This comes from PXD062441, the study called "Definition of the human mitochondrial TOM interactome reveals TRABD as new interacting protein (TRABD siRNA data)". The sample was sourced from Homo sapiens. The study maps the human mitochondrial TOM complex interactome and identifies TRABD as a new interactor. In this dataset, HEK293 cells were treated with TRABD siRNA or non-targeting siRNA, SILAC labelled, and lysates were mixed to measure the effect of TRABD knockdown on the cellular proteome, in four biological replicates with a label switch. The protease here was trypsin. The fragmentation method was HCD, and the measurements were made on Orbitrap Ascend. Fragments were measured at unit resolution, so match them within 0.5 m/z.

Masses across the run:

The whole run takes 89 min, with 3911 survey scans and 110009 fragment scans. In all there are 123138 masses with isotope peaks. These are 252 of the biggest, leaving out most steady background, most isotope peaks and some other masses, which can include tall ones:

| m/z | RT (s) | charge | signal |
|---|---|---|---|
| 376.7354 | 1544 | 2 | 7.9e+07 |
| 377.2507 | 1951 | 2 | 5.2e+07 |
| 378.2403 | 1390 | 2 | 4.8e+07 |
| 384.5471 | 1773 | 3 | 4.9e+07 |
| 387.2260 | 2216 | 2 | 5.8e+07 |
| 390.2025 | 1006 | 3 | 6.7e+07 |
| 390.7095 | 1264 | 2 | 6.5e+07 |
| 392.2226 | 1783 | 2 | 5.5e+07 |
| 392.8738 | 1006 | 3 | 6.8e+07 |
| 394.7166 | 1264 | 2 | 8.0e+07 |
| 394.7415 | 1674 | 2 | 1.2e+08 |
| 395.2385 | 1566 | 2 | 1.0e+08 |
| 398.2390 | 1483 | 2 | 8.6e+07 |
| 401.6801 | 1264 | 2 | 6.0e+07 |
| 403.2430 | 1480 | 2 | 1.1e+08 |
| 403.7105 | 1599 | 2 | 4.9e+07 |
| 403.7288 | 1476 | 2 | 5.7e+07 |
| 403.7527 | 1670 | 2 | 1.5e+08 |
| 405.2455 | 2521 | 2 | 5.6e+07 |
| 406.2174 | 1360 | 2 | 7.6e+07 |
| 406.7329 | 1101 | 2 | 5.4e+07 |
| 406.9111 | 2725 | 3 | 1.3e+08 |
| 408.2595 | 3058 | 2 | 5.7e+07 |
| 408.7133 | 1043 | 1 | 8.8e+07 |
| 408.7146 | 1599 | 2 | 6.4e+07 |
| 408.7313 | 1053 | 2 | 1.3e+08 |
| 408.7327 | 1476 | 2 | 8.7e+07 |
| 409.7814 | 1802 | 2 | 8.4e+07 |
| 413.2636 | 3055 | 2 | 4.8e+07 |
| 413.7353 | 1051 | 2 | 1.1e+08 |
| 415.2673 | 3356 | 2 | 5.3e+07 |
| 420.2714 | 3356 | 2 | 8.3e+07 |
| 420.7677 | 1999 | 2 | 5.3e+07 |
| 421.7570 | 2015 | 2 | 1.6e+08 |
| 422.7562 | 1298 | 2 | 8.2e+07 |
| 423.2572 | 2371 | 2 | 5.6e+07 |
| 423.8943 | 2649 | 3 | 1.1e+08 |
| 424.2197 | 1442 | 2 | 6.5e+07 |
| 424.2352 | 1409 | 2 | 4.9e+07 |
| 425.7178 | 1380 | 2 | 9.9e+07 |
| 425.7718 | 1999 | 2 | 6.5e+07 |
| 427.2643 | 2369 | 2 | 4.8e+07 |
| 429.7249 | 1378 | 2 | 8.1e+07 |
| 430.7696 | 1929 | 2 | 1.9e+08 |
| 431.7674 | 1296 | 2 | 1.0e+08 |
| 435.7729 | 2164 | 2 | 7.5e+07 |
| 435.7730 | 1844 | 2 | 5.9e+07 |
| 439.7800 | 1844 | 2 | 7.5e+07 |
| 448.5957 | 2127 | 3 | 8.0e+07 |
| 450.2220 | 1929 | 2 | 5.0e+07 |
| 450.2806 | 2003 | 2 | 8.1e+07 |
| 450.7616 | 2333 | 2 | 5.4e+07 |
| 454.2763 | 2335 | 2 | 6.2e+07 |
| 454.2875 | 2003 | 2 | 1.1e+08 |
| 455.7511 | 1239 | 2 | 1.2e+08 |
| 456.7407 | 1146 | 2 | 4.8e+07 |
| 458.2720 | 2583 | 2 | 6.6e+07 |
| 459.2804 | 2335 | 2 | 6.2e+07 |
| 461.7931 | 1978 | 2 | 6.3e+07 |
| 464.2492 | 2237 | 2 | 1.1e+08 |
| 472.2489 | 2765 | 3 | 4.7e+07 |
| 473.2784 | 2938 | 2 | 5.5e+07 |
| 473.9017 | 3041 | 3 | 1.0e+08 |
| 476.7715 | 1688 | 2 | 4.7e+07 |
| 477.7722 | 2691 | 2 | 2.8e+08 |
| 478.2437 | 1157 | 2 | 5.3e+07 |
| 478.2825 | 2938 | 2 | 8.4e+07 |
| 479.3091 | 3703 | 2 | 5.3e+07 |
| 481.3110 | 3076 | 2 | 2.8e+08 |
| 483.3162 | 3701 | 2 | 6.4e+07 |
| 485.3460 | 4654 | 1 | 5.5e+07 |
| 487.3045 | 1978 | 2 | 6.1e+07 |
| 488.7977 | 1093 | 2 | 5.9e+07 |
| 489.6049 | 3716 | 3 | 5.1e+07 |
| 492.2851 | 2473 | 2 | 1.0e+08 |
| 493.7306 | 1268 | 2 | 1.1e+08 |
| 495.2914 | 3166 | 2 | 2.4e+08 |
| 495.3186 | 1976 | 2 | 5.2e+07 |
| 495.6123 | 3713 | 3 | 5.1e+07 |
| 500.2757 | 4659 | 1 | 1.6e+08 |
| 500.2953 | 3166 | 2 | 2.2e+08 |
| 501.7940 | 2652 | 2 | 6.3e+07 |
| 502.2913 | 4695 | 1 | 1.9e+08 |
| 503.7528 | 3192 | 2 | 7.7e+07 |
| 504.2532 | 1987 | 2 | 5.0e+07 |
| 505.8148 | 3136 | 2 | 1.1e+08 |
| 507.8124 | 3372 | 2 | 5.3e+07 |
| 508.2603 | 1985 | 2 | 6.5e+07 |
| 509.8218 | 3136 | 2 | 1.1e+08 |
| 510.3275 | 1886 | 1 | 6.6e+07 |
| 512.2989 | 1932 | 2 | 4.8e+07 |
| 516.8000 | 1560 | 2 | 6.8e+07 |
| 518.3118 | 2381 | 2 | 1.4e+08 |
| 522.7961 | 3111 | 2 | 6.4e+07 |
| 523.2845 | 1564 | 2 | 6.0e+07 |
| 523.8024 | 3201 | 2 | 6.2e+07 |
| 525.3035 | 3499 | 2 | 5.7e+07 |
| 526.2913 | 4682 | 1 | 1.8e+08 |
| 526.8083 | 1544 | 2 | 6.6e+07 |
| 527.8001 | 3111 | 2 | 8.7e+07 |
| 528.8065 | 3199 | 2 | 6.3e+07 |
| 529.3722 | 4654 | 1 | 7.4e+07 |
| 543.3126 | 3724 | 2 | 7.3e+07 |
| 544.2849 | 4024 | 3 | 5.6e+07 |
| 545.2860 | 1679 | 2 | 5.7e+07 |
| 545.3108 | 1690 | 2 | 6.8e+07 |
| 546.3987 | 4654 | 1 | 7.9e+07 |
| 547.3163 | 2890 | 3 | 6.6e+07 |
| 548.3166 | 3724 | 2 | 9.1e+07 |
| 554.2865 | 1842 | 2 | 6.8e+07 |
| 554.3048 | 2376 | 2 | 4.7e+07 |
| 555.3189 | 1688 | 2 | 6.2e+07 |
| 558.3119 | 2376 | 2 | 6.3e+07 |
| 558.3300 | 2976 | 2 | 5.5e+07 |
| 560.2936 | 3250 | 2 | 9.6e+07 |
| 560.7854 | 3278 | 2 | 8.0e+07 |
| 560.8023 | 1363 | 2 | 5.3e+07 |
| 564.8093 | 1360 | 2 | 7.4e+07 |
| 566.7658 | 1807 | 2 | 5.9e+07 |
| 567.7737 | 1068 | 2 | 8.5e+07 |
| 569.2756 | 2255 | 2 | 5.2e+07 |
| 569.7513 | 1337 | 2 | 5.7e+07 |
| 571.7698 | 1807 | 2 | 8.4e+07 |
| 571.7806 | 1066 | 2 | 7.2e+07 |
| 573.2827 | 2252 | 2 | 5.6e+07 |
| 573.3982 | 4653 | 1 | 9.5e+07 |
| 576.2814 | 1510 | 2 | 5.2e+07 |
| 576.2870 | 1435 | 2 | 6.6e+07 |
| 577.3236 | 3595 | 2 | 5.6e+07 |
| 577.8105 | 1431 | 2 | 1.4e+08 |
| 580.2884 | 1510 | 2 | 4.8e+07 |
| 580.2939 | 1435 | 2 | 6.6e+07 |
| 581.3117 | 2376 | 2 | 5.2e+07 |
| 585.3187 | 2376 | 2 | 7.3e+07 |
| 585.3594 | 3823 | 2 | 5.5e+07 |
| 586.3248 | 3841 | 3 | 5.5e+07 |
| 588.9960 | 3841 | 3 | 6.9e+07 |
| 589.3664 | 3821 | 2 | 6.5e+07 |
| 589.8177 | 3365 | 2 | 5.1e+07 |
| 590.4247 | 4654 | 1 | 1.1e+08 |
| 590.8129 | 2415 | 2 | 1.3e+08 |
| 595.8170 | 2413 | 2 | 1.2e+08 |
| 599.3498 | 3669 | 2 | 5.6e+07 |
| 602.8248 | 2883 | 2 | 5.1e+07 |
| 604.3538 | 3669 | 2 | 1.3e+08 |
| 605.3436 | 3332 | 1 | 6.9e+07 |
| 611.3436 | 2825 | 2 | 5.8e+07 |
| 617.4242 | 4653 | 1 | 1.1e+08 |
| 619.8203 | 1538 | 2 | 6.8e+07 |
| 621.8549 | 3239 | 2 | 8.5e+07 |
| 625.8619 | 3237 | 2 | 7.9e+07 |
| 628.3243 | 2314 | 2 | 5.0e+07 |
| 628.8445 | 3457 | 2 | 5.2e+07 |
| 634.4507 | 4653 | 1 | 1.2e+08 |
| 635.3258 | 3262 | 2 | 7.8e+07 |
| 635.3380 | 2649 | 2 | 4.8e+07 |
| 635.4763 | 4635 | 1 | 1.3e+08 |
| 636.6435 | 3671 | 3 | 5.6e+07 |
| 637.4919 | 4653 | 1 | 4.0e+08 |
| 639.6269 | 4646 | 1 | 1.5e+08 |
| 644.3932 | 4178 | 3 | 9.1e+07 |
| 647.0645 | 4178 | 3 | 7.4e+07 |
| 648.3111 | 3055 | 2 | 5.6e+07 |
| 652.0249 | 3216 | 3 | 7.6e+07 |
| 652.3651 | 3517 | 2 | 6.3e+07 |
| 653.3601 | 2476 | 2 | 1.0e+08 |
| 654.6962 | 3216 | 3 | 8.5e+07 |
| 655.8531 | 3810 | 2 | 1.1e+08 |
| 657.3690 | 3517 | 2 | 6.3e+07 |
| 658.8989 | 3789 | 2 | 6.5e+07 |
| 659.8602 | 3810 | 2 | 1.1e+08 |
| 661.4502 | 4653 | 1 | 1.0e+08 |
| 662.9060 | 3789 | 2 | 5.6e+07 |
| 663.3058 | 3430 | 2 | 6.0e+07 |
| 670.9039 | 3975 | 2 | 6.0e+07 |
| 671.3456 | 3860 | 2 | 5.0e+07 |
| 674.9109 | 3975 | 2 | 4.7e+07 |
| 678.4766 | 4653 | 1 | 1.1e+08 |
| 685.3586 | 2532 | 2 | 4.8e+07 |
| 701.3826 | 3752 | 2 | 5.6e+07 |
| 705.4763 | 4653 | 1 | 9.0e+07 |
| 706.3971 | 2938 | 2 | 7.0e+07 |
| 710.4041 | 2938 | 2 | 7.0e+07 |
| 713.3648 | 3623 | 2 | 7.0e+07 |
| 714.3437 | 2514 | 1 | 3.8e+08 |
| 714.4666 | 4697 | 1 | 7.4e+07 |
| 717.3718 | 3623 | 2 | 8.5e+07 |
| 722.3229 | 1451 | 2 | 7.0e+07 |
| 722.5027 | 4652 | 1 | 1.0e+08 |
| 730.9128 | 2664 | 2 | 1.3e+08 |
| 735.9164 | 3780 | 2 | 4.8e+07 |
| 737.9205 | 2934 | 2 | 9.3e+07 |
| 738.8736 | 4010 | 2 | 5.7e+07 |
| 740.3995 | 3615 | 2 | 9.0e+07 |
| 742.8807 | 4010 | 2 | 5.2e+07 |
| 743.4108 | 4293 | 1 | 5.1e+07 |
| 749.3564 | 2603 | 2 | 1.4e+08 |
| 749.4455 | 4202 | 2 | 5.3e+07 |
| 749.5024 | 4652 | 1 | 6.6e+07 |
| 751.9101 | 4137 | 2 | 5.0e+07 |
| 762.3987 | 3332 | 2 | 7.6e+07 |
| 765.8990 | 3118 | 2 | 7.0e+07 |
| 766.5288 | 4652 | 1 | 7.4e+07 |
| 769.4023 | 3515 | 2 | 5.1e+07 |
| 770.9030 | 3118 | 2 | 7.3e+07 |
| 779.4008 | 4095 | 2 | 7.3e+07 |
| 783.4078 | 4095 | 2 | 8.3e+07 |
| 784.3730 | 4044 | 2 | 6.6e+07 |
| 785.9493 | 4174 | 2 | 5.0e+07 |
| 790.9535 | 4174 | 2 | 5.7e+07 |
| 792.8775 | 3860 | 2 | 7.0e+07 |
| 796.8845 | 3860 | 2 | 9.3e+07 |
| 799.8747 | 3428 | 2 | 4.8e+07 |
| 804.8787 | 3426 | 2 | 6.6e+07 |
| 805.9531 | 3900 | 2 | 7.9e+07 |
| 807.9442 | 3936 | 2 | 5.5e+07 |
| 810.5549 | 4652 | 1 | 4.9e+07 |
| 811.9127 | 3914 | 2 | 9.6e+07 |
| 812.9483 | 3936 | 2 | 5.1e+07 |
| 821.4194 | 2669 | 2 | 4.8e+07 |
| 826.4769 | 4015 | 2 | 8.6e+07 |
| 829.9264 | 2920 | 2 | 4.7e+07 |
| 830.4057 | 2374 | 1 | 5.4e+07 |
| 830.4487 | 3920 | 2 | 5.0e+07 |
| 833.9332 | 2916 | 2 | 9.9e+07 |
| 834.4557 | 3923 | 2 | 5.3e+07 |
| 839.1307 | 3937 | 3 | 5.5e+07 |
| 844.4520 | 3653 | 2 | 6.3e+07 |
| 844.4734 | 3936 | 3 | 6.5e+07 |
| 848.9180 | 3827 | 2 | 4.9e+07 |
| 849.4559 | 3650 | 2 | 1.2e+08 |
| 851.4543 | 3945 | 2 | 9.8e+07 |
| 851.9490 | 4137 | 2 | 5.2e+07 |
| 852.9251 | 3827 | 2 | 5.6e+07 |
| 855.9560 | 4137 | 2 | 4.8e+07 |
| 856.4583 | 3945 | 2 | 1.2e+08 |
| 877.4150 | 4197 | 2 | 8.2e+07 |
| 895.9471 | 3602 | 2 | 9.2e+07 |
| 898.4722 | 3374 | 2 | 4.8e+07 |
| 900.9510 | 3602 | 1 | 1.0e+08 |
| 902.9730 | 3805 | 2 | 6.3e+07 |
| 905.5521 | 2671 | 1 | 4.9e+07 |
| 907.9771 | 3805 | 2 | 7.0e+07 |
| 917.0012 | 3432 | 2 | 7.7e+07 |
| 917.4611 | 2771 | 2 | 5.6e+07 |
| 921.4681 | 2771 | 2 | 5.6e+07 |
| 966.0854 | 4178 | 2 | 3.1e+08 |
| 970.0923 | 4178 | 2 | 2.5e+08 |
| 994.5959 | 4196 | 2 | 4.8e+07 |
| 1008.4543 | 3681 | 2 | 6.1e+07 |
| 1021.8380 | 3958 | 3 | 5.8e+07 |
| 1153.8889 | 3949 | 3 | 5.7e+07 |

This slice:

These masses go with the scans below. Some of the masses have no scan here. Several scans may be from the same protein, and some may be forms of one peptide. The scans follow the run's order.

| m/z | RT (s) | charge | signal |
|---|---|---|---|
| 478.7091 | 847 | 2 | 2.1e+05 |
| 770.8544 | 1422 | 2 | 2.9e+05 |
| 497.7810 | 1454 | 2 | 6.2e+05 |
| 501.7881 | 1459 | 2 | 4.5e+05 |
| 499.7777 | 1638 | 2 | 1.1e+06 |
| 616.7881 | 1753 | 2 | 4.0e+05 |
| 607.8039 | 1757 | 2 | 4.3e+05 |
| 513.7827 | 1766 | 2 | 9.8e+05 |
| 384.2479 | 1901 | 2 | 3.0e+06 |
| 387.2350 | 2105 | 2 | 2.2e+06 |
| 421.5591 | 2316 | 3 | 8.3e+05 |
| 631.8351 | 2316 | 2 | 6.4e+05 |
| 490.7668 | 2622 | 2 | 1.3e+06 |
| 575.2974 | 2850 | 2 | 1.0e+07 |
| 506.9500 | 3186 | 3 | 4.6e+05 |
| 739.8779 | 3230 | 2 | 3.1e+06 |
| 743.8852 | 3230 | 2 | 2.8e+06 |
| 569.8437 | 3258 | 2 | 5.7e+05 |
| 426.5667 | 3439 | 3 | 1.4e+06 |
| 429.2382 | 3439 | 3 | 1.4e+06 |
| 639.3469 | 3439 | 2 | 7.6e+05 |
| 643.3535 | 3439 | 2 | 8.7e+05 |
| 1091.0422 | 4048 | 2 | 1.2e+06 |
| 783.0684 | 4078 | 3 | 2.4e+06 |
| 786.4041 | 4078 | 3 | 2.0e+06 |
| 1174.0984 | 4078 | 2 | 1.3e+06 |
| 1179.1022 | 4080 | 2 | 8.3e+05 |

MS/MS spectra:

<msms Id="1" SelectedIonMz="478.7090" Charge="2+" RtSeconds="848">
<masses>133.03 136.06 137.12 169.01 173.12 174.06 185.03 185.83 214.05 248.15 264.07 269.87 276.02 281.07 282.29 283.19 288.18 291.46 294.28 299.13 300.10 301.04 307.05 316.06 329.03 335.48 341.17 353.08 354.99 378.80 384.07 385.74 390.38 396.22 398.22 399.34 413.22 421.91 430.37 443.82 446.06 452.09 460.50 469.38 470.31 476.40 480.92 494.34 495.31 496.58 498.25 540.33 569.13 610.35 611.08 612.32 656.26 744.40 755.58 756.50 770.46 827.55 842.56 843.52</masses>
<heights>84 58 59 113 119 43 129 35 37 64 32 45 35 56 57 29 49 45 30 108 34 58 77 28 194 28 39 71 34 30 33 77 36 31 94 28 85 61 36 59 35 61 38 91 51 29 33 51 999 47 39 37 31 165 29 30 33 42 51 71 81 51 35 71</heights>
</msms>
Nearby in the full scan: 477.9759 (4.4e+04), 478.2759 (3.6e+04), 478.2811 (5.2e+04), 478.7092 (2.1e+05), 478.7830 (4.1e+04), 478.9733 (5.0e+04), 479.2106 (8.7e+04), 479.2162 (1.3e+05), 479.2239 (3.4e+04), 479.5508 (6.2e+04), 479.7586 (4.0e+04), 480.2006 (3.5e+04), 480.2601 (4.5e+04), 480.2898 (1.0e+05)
Peaks accounted for:
169.01	b2-H2O
185.03	y1
299.13	y2
329.03	b3-H2O
398.22	y3
399.34	y3 iso1
495.31	y4
610.35	y5
770.46	y6
Candidate: EGC(cam)DPVNR(+10), probability 99%
Protein: Prolyl endopeptidase (PREP, P48147)

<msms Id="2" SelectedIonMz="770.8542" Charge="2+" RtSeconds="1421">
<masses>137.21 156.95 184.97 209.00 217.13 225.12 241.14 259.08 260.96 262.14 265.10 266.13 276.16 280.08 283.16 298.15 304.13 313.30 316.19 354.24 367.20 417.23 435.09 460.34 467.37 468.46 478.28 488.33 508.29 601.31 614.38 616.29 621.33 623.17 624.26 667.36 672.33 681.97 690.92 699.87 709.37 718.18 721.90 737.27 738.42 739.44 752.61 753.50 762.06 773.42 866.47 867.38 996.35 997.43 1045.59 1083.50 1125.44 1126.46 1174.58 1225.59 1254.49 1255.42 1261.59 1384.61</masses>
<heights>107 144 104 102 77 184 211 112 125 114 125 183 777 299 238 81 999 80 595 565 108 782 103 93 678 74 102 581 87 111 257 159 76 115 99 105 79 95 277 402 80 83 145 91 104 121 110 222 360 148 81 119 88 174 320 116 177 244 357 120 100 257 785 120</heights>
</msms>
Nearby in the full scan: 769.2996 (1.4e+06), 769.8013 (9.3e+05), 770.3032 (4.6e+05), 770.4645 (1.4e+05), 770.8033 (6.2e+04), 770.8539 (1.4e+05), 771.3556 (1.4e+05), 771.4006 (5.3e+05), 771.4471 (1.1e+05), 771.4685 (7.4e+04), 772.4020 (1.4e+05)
Peaks accounted for:
280.08	b3
298.15	y2-H2O
316.19	y2
367.20	b4
478.28	b5-H2O
601.31	y5
667.36	b7
672.33	y6
699.87	y13++
762.06	precursor-H2O++
773.42	y7
997.43	b11
1045.59	y10
1174.58	y11
1225.59	b13
1261.59	y12
Candidate: AAHSEGNTTAGLDMR(+10), probability 99%
Protein: T-complex protein 1 subunit beta (CCT2, P78371)

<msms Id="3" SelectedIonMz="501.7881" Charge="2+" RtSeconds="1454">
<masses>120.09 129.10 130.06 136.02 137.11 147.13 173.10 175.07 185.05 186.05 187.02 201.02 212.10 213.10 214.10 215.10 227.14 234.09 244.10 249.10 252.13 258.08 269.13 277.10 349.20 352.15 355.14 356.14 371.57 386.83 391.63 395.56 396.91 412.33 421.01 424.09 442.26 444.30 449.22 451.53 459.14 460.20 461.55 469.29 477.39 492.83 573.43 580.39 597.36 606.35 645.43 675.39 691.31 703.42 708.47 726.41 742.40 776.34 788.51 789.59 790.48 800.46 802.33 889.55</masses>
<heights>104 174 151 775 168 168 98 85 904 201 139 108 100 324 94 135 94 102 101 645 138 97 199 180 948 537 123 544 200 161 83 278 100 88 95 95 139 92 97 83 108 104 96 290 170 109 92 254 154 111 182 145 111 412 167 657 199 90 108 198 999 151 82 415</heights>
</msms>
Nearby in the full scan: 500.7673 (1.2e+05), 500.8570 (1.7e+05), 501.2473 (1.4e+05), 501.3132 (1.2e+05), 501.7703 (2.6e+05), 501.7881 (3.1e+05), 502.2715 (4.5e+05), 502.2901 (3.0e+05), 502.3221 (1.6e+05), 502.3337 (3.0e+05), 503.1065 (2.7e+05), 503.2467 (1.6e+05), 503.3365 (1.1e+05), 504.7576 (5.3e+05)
Peaks accounted for:
213.10	b2
252.13	y2
349.20	y3
352.15	y6++
477.39	y4
492.83	precursor-H2O++
606.35	y5
703.42	y6
790.48	y7
889.55	y8
Candidate: LVSPEQPPK(+8), probability 99%
Protein: Band 4.1-like protein 2 (EPB41L2, O43491)

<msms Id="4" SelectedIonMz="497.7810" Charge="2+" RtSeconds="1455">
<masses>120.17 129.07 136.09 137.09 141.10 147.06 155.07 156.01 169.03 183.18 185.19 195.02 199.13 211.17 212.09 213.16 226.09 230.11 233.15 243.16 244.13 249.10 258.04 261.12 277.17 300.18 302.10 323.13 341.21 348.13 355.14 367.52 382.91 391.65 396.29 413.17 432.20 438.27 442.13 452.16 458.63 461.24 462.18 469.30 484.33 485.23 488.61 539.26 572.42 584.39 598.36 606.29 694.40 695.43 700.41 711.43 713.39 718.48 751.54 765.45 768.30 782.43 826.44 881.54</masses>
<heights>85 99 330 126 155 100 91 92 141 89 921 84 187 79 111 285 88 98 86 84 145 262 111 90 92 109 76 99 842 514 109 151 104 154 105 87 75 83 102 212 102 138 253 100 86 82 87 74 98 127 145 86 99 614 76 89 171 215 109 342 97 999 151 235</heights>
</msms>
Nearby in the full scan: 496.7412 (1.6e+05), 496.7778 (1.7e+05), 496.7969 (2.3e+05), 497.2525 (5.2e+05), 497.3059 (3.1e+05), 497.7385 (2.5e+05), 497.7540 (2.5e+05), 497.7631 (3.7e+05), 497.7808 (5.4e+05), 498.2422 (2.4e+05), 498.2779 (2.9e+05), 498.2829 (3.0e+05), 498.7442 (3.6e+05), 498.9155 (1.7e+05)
Against scan 3, the neutral mass is about 8.01 Da lighter. Shared peaks include that scan's b2. Moved by the same mass: that scan's y2 to 244.13, y3 to 341.21, y4 to 469.30, y5 to 598.36, y6 to 695.43.
Peaks accounted for:
147.06	y1
185.19	a2
213.16	b2
244.13	y2
300.18	b3
341.21	y3
348.13	y6++
432.20	y8-H2O++
469.30	y4
598.36	y5
695.43	y6
751.54	b7
765.45	y7-NH3
782.43	y7
881.54	y8
Candidate: LVSPEQPPK, probability 99%
Protein: Band 4.1-like protein 2 (EPB41L2, O43491)

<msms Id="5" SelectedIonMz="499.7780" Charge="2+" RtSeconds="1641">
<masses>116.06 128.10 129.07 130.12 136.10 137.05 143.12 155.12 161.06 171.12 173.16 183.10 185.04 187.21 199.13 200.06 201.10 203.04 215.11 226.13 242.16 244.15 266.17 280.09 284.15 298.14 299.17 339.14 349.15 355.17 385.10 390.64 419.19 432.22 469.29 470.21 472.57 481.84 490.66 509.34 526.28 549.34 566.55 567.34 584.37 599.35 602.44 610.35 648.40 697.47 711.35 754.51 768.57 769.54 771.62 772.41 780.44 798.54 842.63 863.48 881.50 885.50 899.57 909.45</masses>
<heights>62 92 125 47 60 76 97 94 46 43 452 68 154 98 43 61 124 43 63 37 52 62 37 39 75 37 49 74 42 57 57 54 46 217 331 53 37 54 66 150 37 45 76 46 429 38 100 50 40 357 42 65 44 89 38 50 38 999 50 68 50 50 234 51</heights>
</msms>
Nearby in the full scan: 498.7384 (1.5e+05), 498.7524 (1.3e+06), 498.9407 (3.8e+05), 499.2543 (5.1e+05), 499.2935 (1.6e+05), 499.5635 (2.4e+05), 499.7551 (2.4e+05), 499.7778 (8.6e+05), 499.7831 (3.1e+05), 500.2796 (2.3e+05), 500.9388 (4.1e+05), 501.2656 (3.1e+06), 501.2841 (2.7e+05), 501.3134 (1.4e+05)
Peaks accounted for:
173.16	a2
183.10	b2-H2O
185.04	y1
201.10	b2
469.29	y4
470.21	y4 iso1
584.37	y5
697.47	y6
780.44	y7-H2O
798.54	y7
881.50	y8-H2O
899.57	y8
Candidate: VTTLDNGLR(+10), probability 99%
Protein: Mitochondrial-processing peptidase subunit alpha (PMPCA, Q10713)

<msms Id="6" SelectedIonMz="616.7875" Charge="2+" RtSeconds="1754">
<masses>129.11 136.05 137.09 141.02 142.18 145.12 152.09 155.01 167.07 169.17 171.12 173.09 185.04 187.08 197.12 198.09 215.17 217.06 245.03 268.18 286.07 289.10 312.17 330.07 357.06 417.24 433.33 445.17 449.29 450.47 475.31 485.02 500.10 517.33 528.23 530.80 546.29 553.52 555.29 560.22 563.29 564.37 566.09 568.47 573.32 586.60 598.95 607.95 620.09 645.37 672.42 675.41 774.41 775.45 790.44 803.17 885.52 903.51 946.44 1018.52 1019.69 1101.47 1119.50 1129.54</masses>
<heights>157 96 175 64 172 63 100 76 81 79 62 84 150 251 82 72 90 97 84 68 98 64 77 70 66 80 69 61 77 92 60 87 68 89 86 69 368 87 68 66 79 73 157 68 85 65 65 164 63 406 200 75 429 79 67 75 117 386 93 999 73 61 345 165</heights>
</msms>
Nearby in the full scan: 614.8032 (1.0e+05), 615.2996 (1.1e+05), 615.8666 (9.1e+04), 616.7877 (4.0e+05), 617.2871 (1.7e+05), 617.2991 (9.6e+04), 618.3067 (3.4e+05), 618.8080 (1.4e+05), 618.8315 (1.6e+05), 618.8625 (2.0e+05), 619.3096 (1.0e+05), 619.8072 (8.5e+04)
Peaks accounted for:
167.07	y1-H2O
185.04	y1
187.08	a2
197.12	b2-H2O
215.17	b2
268.18	y2-H2O
286.07	y2
312.17	b3-H2O
330.07	b3
417.24	y3
528.23	y4-H2O
546.29	y4
607.95	precursor-H2O++
645.37	y5
774.41	y6
775.45	y6 iso1
885.52	y7-H2O
903.51	y7
1018.52	y8
1019.69	y8 iso1
1101.47	y9-H2O
1119.50	y9
Candidate: LTDEEVEMTR(+10), probability 99%
Protein: Mitochondrial-processing peptidase subunit alpha (PMPCA, Q10713)

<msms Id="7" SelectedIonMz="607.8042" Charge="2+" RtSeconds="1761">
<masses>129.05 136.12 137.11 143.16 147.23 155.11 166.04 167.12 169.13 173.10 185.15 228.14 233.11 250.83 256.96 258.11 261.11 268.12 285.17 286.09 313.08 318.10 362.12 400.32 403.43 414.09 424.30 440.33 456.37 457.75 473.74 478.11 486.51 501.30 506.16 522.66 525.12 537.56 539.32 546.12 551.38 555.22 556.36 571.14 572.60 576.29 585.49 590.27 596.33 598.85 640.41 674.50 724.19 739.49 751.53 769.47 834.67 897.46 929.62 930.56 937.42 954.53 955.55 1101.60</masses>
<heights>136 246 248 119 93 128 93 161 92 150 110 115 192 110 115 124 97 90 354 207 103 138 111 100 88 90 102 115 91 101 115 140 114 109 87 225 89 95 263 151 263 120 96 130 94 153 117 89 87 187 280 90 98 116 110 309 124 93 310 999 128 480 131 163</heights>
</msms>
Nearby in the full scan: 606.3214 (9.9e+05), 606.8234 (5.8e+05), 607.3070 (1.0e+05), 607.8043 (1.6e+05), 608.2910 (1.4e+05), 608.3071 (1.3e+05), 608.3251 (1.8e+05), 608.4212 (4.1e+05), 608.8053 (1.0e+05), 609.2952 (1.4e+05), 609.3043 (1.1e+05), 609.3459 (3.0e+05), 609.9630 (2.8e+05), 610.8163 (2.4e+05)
Peaks accounted for:
185.15	y1
261.11	b2
318.10	b3
424.30	y3-H2O
539.32	y4
551.38	y9++
598.85	precursor-H2O++
640.41	y5
769.47	y6
897.46	y7
954.53	y8
955.55	y8 iso1
1101.60	y9
Candidate: LFGQETPEQR(+10), probability 99%
Protein: Sorting nexin-4 (SNX4, O95219)

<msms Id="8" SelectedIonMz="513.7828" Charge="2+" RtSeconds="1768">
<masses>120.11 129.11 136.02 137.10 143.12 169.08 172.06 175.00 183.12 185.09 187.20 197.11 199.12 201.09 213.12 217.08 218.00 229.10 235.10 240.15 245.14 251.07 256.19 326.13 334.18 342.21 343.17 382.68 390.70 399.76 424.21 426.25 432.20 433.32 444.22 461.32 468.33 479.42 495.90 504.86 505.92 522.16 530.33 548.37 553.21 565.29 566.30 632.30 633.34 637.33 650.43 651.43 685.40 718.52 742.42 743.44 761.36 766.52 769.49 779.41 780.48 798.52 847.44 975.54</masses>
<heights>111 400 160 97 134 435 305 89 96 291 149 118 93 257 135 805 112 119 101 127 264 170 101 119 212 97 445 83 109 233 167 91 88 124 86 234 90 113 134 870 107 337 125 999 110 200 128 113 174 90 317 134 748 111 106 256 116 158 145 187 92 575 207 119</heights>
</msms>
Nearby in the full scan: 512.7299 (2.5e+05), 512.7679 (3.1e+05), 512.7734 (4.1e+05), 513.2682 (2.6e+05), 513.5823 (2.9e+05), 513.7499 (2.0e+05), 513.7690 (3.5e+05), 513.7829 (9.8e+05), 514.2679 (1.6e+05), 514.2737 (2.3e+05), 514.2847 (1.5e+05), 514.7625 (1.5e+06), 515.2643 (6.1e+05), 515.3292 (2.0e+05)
Peaks accounted for:
136.02	immonium Y
185.09	y1
201.09	a2
229.10	b2
342.21	b3
343.17	y5++
399.76	y6++
461.32	y3
479.42	b4
504.86	precursor-H2O++
530.33	y4-H2O
548.37	y4
685.40	y5
798.52	y6
Candidate: EVLHSYLR(+10), probability 99%
Protein: Mitochondrial-processing peptidase subunit alpha (PMPCA, Q10713)

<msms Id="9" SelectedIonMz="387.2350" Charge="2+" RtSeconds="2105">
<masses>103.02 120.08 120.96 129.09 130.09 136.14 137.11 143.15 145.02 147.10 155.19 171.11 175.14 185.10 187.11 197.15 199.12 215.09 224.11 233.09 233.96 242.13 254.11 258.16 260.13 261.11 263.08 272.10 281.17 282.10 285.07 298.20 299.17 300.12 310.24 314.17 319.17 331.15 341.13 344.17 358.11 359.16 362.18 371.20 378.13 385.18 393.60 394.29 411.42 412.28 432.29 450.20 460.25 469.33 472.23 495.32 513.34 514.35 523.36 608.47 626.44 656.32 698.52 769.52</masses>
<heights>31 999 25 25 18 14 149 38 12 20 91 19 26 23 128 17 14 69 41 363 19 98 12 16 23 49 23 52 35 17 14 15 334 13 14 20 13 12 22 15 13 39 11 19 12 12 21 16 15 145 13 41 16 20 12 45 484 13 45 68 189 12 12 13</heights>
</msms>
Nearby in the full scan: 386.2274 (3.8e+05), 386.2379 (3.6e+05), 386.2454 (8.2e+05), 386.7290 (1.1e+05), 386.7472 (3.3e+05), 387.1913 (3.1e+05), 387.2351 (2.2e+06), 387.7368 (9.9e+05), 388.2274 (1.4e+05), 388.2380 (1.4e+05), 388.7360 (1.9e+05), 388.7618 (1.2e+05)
Peaks accounted for:
137.11	y1-H2O
155.19	y1
224.11	y2-H2O
233.09	a2
242.13	y2
261.11	b2
281.17	y3-H2O
299.17	y3
412.28	y4
495.32	y5-H2O
513.34	y5
608.47	y6-H2O
626.44	y6
Candidate: FLTLGSK(+8), probability 99%
Protein: Band 4.1-like protein 2 (EPB41L2, O43491) (or a close relative)

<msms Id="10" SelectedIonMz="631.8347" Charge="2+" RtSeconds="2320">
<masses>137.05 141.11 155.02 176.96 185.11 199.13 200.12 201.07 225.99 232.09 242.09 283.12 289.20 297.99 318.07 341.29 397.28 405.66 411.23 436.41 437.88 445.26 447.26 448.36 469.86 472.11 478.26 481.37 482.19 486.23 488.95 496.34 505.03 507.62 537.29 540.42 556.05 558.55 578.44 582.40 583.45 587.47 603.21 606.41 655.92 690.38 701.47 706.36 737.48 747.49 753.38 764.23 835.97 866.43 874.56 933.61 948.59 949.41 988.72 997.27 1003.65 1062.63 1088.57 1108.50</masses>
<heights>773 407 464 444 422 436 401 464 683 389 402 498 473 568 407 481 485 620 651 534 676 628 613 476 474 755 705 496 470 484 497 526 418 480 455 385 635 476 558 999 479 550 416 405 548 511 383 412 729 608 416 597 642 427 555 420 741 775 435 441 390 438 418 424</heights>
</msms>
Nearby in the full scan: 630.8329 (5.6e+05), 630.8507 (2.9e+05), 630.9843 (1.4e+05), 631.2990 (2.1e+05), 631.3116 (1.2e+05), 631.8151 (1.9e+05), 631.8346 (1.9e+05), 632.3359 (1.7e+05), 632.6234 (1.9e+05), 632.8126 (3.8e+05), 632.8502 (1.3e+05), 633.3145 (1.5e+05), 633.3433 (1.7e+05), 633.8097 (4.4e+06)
Peaks accounted for:
155.02	y1
232.09	a2
242.09	b2-H2O
397.28	y3
437.88	y7++
582.40	y9++
737.48	y6
753.38	b6
866.43	b7
874.56	y7
1003.65	y8
1108.50	b9
Candidate: VC(cam)EHLNLLEK(+8), probability 99%
Protein: Band 4.1-like protein 2 (EPB41L2, O43491) (or a close relative)

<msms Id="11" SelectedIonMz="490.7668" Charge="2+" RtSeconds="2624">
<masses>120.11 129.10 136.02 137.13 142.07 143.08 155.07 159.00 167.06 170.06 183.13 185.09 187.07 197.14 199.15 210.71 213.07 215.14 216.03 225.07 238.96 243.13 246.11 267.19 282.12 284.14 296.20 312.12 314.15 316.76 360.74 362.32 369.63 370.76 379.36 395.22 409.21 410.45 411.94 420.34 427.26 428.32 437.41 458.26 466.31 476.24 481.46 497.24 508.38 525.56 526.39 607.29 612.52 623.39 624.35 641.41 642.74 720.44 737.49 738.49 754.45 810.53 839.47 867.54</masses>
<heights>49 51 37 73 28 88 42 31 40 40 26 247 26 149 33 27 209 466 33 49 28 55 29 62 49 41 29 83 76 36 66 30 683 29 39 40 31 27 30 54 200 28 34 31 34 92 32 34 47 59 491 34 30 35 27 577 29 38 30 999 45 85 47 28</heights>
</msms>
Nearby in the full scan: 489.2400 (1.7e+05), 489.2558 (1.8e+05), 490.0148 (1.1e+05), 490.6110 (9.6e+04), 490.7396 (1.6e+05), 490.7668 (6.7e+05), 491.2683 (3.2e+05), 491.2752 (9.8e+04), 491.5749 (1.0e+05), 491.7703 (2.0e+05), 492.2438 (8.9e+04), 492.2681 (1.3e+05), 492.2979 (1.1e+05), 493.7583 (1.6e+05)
Peaks accounted for:
185.09	y1
215.14	a2
225.07	b2-H2O
243.13	b2
296.20	y2-H2O
312.12	a3
314.15	y2
369.63	y6++
409.21	y3-H2O
427.26	y3
428.32	y3 iso1
508.38	y4-H2O
526.39	y4
623.39	y5-H2O
641.41	y5
720.44	y6-H2O
738.49	y6
Candidate: ELPDVLER(+10), probability 99%
Protein: Prolyl endopeptidase (PREP, P48147)

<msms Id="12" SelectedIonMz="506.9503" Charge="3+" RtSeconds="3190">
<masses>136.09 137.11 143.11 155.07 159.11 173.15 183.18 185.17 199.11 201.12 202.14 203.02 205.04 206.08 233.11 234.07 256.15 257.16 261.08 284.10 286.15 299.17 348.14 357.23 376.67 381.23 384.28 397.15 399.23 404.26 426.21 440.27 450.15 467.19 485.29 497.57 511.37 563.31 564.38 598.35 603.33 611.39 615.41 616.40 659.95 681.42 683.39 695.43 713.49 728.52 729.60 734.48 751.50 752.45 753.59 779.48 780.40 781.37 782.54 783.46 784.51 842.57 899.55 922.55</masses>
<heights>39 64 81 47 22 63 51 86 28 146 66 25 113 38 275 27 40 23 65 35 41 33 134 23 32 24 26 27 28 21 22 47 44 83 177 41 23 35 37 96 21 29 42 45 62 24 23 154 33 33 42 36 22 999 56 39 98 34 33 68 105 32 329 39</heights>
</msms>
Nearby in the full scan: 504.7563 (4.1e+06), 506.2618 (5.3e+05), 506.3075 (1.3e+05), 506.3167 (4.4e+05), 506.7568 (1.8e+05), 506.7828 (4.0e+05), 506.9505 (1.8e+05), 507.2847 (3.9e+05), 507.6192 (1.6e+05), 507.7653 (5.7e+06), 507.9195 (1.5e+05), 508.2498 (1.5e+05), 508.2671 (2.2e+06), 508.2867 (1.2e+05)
Peaks accounted for:
173.15	a2
185.17	y1
201.12	b2
348.14	b7-H2O++ or b7-NH3++
404.26	y7++
467.19	y4
511.37	y9++
603.33	y5
611.39	y11++
922.55	y8
Candidate: SIPSLVDGFK(+8)PGQR(+10), probability 90%
Protein: DNA topoisomerase 2-beta (TOP2B, Q02880)

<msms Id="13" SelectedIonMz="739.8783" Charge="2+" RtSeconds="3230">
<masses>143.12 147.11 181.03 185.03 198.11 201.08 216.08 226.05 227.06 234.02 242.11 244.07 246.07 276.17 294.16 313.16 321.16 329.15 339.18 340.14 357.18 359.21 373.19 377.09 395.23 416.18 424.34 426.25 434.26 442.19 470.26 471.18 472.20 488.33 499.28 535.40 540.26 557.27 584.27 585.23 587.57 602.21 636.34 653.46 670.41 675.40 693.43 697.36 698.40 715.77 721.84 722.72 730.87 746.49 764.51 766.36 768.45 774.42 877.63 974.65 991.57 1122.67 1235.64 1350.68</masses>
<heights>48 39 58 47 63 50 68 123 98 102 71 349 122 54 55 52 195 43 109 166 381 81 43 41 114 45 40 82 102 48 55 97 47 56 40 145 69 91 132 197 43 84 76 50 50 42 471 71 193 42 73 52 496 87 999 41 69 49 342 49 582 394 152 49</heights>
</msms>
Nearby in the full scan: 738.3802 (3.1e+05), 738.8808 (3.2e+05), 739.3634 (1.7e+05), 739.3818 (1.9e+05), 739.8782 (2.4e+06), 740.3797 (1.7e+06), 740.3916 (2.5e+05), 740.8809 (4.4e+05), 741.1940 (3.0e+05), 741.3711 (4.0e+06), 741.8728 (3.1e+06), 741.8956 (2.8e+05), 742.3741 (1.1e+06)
Peaks accounted for:
147.11	y1
226.05	b2-H2O
234.02	y2
244.07	b2
321.16	y3
329.15	a3
339.18	b3-H2O
340.14	b3-NH3
357.18	b3
416.18	y4-H2O
434.26	y4
470.26	b4-H2O
471.18	b4-NH3
488.33	b4
535.40	y5
584.27	b5-H2O
585.23	b5-NH3
602.21	b5
636.34	y6
675.40	y7-H2O
693.43	y7
697.36	b6-H2O
698.40	b6-NH3
730.87	precursor-H2O++
746.49	y8-H2O
764.51	y8
768.45	b7-H2O
877.63	y9
991.57	y10
1122.67	y11
1235.64	y12
1350.68	y13
Candidate: QDLMNIAGTTLSSK, probability 99%
Protein: T-complex protein 1 subunit beta (CCT2, P78371)

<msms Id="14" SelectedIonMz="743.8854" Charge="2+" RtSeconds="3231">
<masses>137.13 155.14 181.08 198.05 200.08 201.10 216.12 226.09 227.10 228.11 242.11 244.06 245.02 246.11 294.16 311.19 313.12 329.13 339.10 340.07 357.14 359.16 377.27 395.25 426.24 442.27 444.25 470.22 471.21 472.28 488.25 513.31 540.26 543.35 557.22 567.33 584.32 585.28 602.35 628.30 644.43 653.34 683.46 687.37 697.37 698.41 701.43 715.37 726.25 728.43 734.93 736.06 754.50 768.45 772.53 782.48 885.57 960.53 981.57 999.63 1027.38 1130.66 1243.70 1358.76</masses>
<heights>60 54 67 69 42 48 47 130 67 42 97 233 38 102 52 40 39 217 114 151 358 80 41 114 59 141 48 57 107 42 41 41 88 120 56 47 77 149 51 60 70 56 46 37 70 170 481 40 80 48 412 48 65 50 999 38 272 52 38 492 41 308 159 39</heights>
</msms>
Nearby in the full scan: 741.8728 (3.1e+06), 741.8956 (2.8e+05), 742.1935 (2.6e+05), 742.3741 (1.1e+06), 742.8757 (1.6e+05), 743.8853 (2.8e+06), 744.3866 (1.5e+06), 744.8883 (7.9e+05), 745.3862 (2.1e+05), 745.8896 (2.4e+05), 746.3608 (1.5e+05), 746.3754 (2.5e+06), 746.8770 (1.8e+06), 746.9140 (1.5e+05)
Against scan 13, the neutral mass is about 8.01 Da heavier. Shared peaks include that scan's b2, b3, b4 and b5. Moved by the same mass: that scan's y1 to 155.14, y2 to 242.11, y4 to 442.27, y5 to 543.35, y6 to 644.43.
Peaks accounted for:
137.13	y1-H2O
155.14	y1
216.12	a2
226.09	b2-H2O
242.11	y2
244.06	b2
311.19	y3-H2O
329.13	y3 or a3
339.10	b3-H2O
340.07	b3-NH3
357.14	b3
442.27	y4
470.22	b4-H2O
471.21	b4-NH3
472.28	b4-NH3 iso1
488.25	b4
543.35	y5
584.32	b5-H2O
585.28	b5-NH3
602.35	b5
644.43	y6
683.46	y7-H2O
687.37	a6
697.37	b6-H2O
698.41	b6-NH3
701.43	y7
715.37	b6
734.93	precursor-H2O++
754.50	y8-H2O
768.45	b7-H2O
772.53	y8
885.57	y9
981.57	y10-H2O
999.63	y10
1130.66	y11
1243.70	y12
1358.76	y13
Candidate: QDLMNIAGTTLSSK(+8), probability 99%
Protein: T-complex protein 1 subunit beta (CCT2, P78371)

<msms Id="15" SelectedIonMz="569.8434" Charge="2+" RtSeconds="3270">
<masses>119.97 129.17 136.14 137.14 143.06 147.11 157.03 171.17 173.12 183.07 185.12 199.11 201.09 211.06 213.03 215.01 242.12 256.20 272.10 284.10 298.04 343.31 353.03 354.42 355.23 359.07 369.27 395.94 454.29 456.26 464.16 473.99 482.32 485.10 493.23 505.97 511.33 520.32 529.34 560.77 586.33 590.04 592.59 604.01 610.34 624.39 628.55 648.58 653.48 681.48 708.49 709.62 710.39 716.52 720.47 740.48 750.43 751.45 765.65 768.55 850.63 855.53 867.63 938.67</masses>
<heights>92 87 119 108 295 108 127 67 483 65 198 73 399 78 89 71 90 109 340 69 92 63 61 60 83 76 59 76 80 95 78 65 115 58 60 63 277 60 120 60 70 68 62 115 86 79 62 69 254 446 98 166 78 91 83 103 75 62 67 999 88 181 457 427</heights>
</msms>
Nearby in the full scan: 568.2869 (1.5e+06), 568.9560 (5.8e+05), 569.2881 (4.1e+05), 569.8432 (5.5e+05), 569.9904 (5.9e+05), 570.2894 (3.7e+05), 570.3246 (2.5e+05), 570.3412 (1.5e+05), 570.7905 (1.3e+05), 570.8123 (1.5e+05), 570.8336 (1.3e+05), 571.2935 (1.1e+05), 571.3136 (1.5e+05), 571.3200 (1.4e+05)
Peaks accounted for:
173.12	a2
183.07	b2-H2O
185.12	y1
201.09	b2
242.12	y2
272.10	b3
343.31	a4
355.23	y3
454.29	y4
511.33	y5
610.34	b7-H2O
624.39	y6
628.55	b7
681.48	y7
750.43	y8-H2O
768.55	y8
850.63	y9-NH3
867.63	y9
938.67	y10
Candidate: SLAVSGLGVIGR(+10), probability 99%
Protein: DNA topoisomerase 2-beta (TOP2B, Q02880)

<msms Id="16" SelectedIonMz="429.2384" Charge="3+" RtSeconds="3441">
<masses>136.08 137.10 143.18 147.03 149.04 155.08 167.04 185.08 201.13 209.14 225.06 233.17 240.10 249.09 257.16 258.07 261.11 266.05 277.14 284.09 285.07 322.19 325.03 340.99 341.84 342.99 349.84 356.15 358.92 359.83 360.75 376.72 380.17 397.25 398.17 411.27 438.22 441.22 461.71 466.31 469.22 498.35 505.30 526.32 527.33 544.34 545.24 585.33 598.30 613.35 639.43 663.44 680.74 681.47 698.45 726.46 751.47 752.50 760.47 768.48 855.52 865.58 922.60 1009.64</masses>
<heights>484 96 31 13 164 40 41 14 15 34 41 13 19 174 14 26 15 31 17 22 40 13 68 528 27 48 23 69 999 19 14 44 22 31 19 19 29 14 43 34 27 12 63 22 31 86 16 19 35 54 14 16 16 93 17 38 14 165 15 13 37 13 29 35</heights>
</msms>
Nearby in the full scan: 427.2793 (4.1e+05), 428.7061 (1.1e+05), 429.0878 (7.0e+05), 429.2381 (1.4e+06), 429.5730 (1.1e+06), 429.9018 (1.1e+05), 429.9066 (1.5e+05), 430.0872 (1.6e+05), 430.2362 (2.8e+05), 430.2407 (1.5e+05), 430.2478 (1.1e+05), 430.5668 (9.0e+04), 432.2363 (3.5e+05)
Peaks accounted for:
136.08	immonium Y
155.08	y1
249.09	a2
284.09	y2
340.99	y5++
376.72	y6++
397.25	y3
505.30	y9++
526.32	y4-H2O
527.33	y4-NH3
544.34	y4
545.24	y4 iso1
681.47	y5
752.50	y6
865.58	y7
922.60	y8
1009.64	y9
Candidate: YLSGIAHFLEK(+8), probability 99%
Protein: Mitochondrial-processing peptidase subunit alpha (PMPCA, Q10713)

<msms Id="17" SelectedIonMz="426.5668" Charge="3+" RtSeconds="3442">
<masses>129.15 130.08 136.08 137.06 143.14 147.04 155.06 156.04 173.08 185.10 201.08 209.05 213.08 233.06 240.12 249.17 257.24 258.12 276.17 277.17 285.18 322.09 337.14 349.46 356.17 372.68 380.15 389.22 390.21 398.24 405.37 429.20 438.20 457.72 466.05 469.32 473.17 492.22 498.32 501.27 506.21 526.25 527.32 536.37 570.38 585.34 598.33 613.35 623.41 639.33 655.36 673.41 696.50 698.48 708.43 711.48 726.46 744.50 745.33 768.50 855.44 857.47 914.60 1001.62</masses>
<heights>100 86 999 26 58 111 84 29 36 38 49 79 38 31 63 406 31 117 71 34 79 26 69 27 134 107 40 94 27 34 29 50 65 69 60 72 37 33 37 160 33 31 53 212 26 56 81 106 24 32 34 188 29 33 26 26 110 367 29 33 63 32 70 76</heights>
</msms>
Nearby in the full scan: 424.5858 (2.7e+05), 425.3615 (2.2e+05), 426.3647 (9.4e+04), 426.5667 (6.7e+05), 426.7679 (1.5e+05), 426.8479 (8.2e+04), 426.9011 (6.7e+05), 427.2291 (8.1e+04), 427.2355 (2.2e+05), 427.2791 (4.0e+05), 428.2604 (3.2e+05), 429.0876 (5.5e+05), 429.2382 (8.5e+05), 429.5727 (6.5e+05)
Compared with scan 16, this peptide measures about 8.01 Da lighter. Moved by the same mass: scan 16's y1 to 147.04, y2 to 276.17, y3 to 389.22, y4 to 536.37, y5 to 673.41.
Peaks accounted for:
129.15	y1-H2O
136.08	immonium Y
147.04	y1
249.17	a2
258.12	y2-H2O
276.17	y2
372.68	y6++
389.22	y3
390.21	y3 iso1
501.27	y9++
536.37	y4
655.36	y5-H2O
673.41	y5
726.46	y6-H2O
744.50	y6
745.33	y6 iso1
857.47	y7
914.60	y8
1001.62	y9
Candidate: YLSGIAHFLEK, probability 99%
Protein: Mitochondrial-processing peptidase subunit alpha (PMPCA, Q10713)

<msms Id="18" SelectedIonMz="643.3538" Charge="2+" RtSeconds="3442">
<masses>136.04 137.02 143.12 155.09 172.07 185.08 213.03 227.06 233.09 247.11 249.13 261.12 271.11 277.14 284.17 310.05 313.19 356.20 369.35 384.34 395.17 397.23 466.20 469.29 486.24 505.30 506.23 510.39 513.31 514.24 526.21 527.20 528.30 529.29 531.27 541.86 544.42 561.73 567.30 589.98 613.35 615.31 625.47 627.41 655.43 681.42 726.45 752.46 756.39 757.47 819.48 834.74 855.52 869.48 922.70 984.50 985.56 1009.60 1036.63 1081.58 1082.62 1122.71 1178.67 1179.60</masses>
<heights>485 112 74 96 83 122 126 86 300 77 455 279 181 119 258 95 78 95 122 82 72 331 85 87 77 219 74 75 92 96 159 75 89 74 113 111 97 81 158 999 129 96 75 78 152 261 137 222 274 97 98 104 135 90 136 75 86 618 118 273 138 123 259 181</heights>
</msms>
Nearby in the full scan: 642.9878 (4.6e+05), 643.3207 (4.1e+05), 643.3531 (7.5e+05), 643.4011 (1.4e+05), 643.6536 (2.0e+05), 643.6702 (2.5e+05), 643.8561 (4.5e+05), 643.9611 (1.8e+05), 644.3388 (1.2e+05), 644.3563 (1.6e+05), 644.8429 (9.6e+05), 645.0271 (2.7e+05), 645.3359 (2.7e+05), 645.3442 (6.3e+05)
Same neutral mass as scan 16, at another charge and at about the same time. Recurring here: scan 16's y2, y3, y4, y5, y6, y8, y9 and y9++.
Peaks accounted for:
155.09	y1
249.13	a2
277.14	b2
284.17	y2
397.23	y3
505.30	y9++
544.42	y4
681.42	y5
752.46	y6
922.70	y8
984.50	b9-H2O
1009.60	y9
1122.71	y10
Candidate: YLSGIAHFLEK(+8), probability 99%
Protein: Mitochondrial-processing peptidase subunit alpha (PMPCA, Q10713)

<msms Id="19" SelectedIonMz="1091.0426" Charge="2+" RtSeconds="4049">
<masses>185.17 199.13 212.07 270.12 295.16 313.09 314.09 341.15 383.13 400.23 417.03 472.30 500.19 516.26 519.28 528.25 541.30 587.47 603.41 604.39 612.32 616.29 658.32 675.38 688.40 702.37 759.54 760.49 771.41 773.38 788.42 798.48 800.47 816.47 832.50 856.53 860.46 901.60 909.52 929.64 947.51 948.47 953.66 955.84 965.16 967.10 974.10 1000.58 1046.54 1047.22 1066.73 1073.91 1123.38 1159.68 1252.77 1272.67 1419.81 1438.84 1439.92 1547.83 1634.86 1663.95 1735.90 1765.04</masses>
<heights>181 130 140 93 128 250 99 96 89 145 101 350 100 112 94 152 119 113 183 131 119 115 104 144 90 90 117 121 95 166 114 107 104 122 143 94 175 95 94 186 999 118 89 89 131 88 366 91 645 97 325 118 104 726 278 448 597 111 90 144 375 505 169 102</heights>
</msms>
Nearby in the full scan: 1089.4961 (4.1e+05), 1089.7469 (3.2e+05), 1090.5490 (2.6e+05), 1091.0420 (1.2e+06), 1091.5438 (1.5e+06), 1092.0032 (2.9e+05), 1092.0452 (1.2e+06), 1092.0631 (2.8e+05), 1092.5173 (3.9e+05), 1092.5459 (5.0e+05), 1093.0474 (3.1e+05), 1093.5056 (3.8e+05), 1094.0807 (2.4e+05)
Peaks accounted for:
185.17	y1
472.30	y4
519.28	a5
587.47	y5
616.29	b6-H2O
773.38	y6
860.46	y7
909.52	b8
947.51	y8
948.47	y8 iso1
965.16	y17-H2O++
974.10	y17++
1046.54	y9
1159.68	y10
1272.67	y11
1419.81	y12
1547.83	y13
1634.86	y14
1735.90	y15
Candidate: FSPNTSQFLLVSSWDTSVR(+10), probability 99%
Protein: Mitotic checkpoint protein BUB3 (BUB3, O43684)

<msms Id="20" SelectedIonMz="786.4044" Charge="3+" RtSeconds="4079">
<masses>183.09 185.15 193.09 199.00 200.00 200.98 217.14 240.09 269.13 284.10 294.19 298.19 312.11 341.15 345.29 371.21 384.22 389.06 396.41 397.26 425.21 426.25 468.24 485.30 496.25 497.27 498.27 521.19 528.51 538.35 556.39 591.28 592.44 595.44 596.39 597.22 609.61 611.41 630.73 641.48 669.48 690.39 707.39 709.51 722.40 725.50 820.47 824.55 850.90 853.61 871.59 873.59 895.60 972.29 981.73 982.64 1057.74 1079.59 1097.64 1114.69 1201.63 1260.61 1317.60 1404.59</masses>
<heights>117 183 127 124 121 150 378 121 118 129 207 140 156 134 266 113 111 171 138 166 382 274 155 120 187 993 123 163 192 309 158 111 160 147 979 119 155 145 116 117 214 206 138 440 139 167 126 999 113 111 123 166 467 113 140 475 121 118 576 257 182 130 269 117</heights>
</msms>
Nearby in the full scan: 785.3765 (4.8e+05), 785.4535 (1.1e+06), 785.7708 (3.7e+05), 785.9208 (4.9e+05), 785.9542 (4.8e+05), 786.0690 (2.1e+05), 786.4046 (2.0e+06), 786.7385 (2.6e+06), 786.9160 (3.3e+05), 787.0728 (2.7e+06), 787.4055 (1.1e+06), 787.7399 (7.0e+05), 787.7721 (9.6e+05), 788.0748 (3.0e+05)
Peaks accounted for:
185.15	y1
217.14	a2
298.19	y2
425.21	b4-H2O
497.27	y4
498.27	y4 iso1
538.35	b5-H2O
556.39	b5
596.39	y5
597.22	y5 iso1
630.73	y11++ or b12++
641.48	a6
669.48	b6
709.51	y6
824.55	y7
895.60	y8
982.64	y9
1079.59	y10-H2O or b11-H2O
1097.64	y10 or b11
1260.61	y11 or b12
1317.60	y12
Candidate: MLPTIIADNAGYDSADLVAQLR(+10), probability 99%
Protein: T-complex protein 1 subunit beta (CCT2, P78371)

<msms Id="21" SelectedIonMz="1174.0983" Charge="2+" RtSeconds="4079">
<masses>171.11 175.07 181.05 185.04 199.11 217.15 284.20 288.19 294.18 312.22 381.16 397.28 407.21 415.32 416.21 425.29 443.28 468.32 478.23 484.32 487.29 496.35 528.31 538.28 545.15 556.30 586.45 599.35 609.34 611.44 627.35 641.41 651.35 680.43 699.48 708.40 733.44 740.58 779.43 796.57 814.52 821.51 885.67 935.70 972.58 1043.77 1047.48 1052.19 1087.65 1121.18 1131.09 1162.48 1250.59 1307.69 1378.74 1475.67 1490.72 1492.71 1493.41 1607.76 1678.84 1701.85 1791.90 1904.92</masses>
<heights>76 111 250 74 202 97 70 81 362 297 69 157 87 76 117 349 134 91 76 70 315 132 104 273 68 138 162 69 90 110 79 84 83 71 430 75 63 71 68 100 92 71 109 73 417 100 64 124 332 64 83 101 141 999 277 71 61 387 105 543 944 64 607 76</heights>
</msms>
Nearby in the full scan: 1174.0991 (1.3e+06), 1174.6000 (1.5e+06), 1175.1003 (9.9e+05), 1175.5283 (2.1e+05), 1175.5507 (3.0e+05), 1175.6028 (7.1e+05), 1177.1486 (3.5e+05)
Relative to scan 20, this peptide measures about 10.01 Da lighter. The peaks in common include scan 20's b5. Shifted by that mass: that scan's y1 to 175.07, y2 to 288.19, y4 to 487.29, y5 to 586.45, y6 to 699.48.
Peaks accounted for:
175.07	y1
217.15	a2
288.19	y2
415.32	a4
416.21	y3
425.29	b4-H2O
443.28	b4
487.29	y4
528.31	a5
538.28	b5-H2O
556.30	b5
586.45	y5
641.41	a6
651.35	b6-H2O
699.48	y6
740.58	b7
796.57	y7-H2O
814.52	y7
885.67	y8
972.58	y9
1052.19	y20++
1087.65	y10
1250.59	y11
1307.69	y12
1378.74	y13
1475.67	y14-NH3
1492.71	y14
1607.76	y15
1678.84	y16
1791.90	y17
1904.92	y18
Candidate: MLPTIIADNAGYDSADLVAQLR, probability 99%
Protein: T-complex protein 1 subunit beta (CCT2, P78371)

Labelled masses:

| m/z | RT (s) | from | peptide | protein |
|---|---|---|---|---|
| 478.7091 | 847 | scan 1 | EGC(cam)DPVNR(+10) | PREP |
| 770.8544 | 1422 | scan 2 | AAHSEGNTTAGLDMR(+10) | CCT2 |
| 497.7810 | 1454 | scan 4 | LVSPEQPPK | EPB41L2 |
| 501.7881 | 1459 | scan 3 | LVSPEQPPK(+8) | EPB41L2 |
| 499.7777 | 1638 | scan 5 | VTTLDNGLR(+10) | PMPCA |
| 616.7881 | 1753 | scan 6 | LTDEEVEMTR(+10) | PMPCA |
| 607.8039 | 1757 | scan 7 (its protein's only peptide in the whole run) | LFGQETPEQR(+10) | SNX4 (rests on one peptide) |
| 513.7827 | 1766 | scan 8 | EVLHSYLR(+10) | PMPCA |
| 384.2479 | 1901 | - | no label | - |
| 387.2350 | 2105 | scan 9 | FLTLGSK(+8) | EPB41L2 (or a close relative) |
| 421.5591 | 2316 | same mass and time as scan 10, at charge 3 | VC(cam)EHLNLLEK(+8) | EPB41L2 (or a close relative) |
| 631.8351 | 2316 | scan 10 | VC(cam)EHLNLLEK(+8) | EPB41L2 (or a close relative) |
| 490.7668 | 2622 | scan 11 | ELPDVLER(+10) | PREP |
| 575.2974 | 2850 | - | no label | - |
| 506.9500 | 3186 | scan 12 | SIPSLVDGFK(+8)PGQR(+10) | TOP2B |
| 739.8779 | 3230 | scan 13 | QDLMNIAGTTLSSK | CCT2 |
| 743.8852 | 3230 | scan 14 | QDLMNIAGTTLSSK(+8) | CCT2 |
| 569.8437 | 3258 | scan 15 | SLAVSGLGVIGR(+10) | TOP2B |
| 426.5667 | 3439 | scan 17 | YLSGIAHFLEK | PMPCA |
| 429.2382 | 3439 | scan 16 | YLSGIAHFLEK(+8) | PMPCA |
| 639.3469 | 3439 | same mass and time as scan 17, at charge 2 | YLSGIAHFLEK | PMPCA |
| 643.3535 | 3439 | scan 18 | YLSGIAHFLEK(+8) | PMPCA |
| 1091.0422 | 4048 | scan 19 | FSPNTSQFLLVSSWDTSVR(+10) | BUB3 |
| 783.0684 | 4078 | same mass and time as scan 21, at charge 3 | MLPTIIADNAGYDSADLVAQLR | CCT2 |
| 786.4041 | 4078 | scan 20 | MLPTIIADNAGYDSADLVAQLR(+10) | CCT2 |
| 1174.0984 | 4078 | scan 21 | MLPTIIADNAGYDSADLVAQLR | CCT2 |
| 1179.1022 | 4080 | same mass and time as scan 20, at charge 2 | MLPTIIADNAGYDSADLVAQLR(+10) | CCT2 |

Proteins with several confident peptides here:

- Scans 1 and 11: 2 peptides of Prolyl endopeptidase (PREP, P48147). These scans cover residues 163-170 and 253-260 of its 710 residues.
- Scans 2, 13, 14, 20 and 21: 3 peptides of T-complex protein 1 subunit beta (CCT2, P78371). These scans cover residues 157-170 and 445-481 of its 535 residues.
- Scans 3, 4, 9 and 10: 3 peptides of Band 4.1-like protein 2 (EPB41L2, O43491). These scans cover residues 247-256, 497-505 and 508-514 of its 1005 residues. 2 of the peptides could also come from a close relative.
- Scans 5, 6, 8, 16, 17 and 18: 4 peptides of Mitochondrial-processing peptidase subunit alpha (PMPCA, Q10713). These scans cover residues 69-77, 104-114, 176-185 and 236-243 of its 525 residues.
- Scans 12 and 15: 2 peptides of DNA topoisomerase 2-beta (TOP2B, Q02880). These scans cover residues 488-499 and 735-748 of its 1626 residues.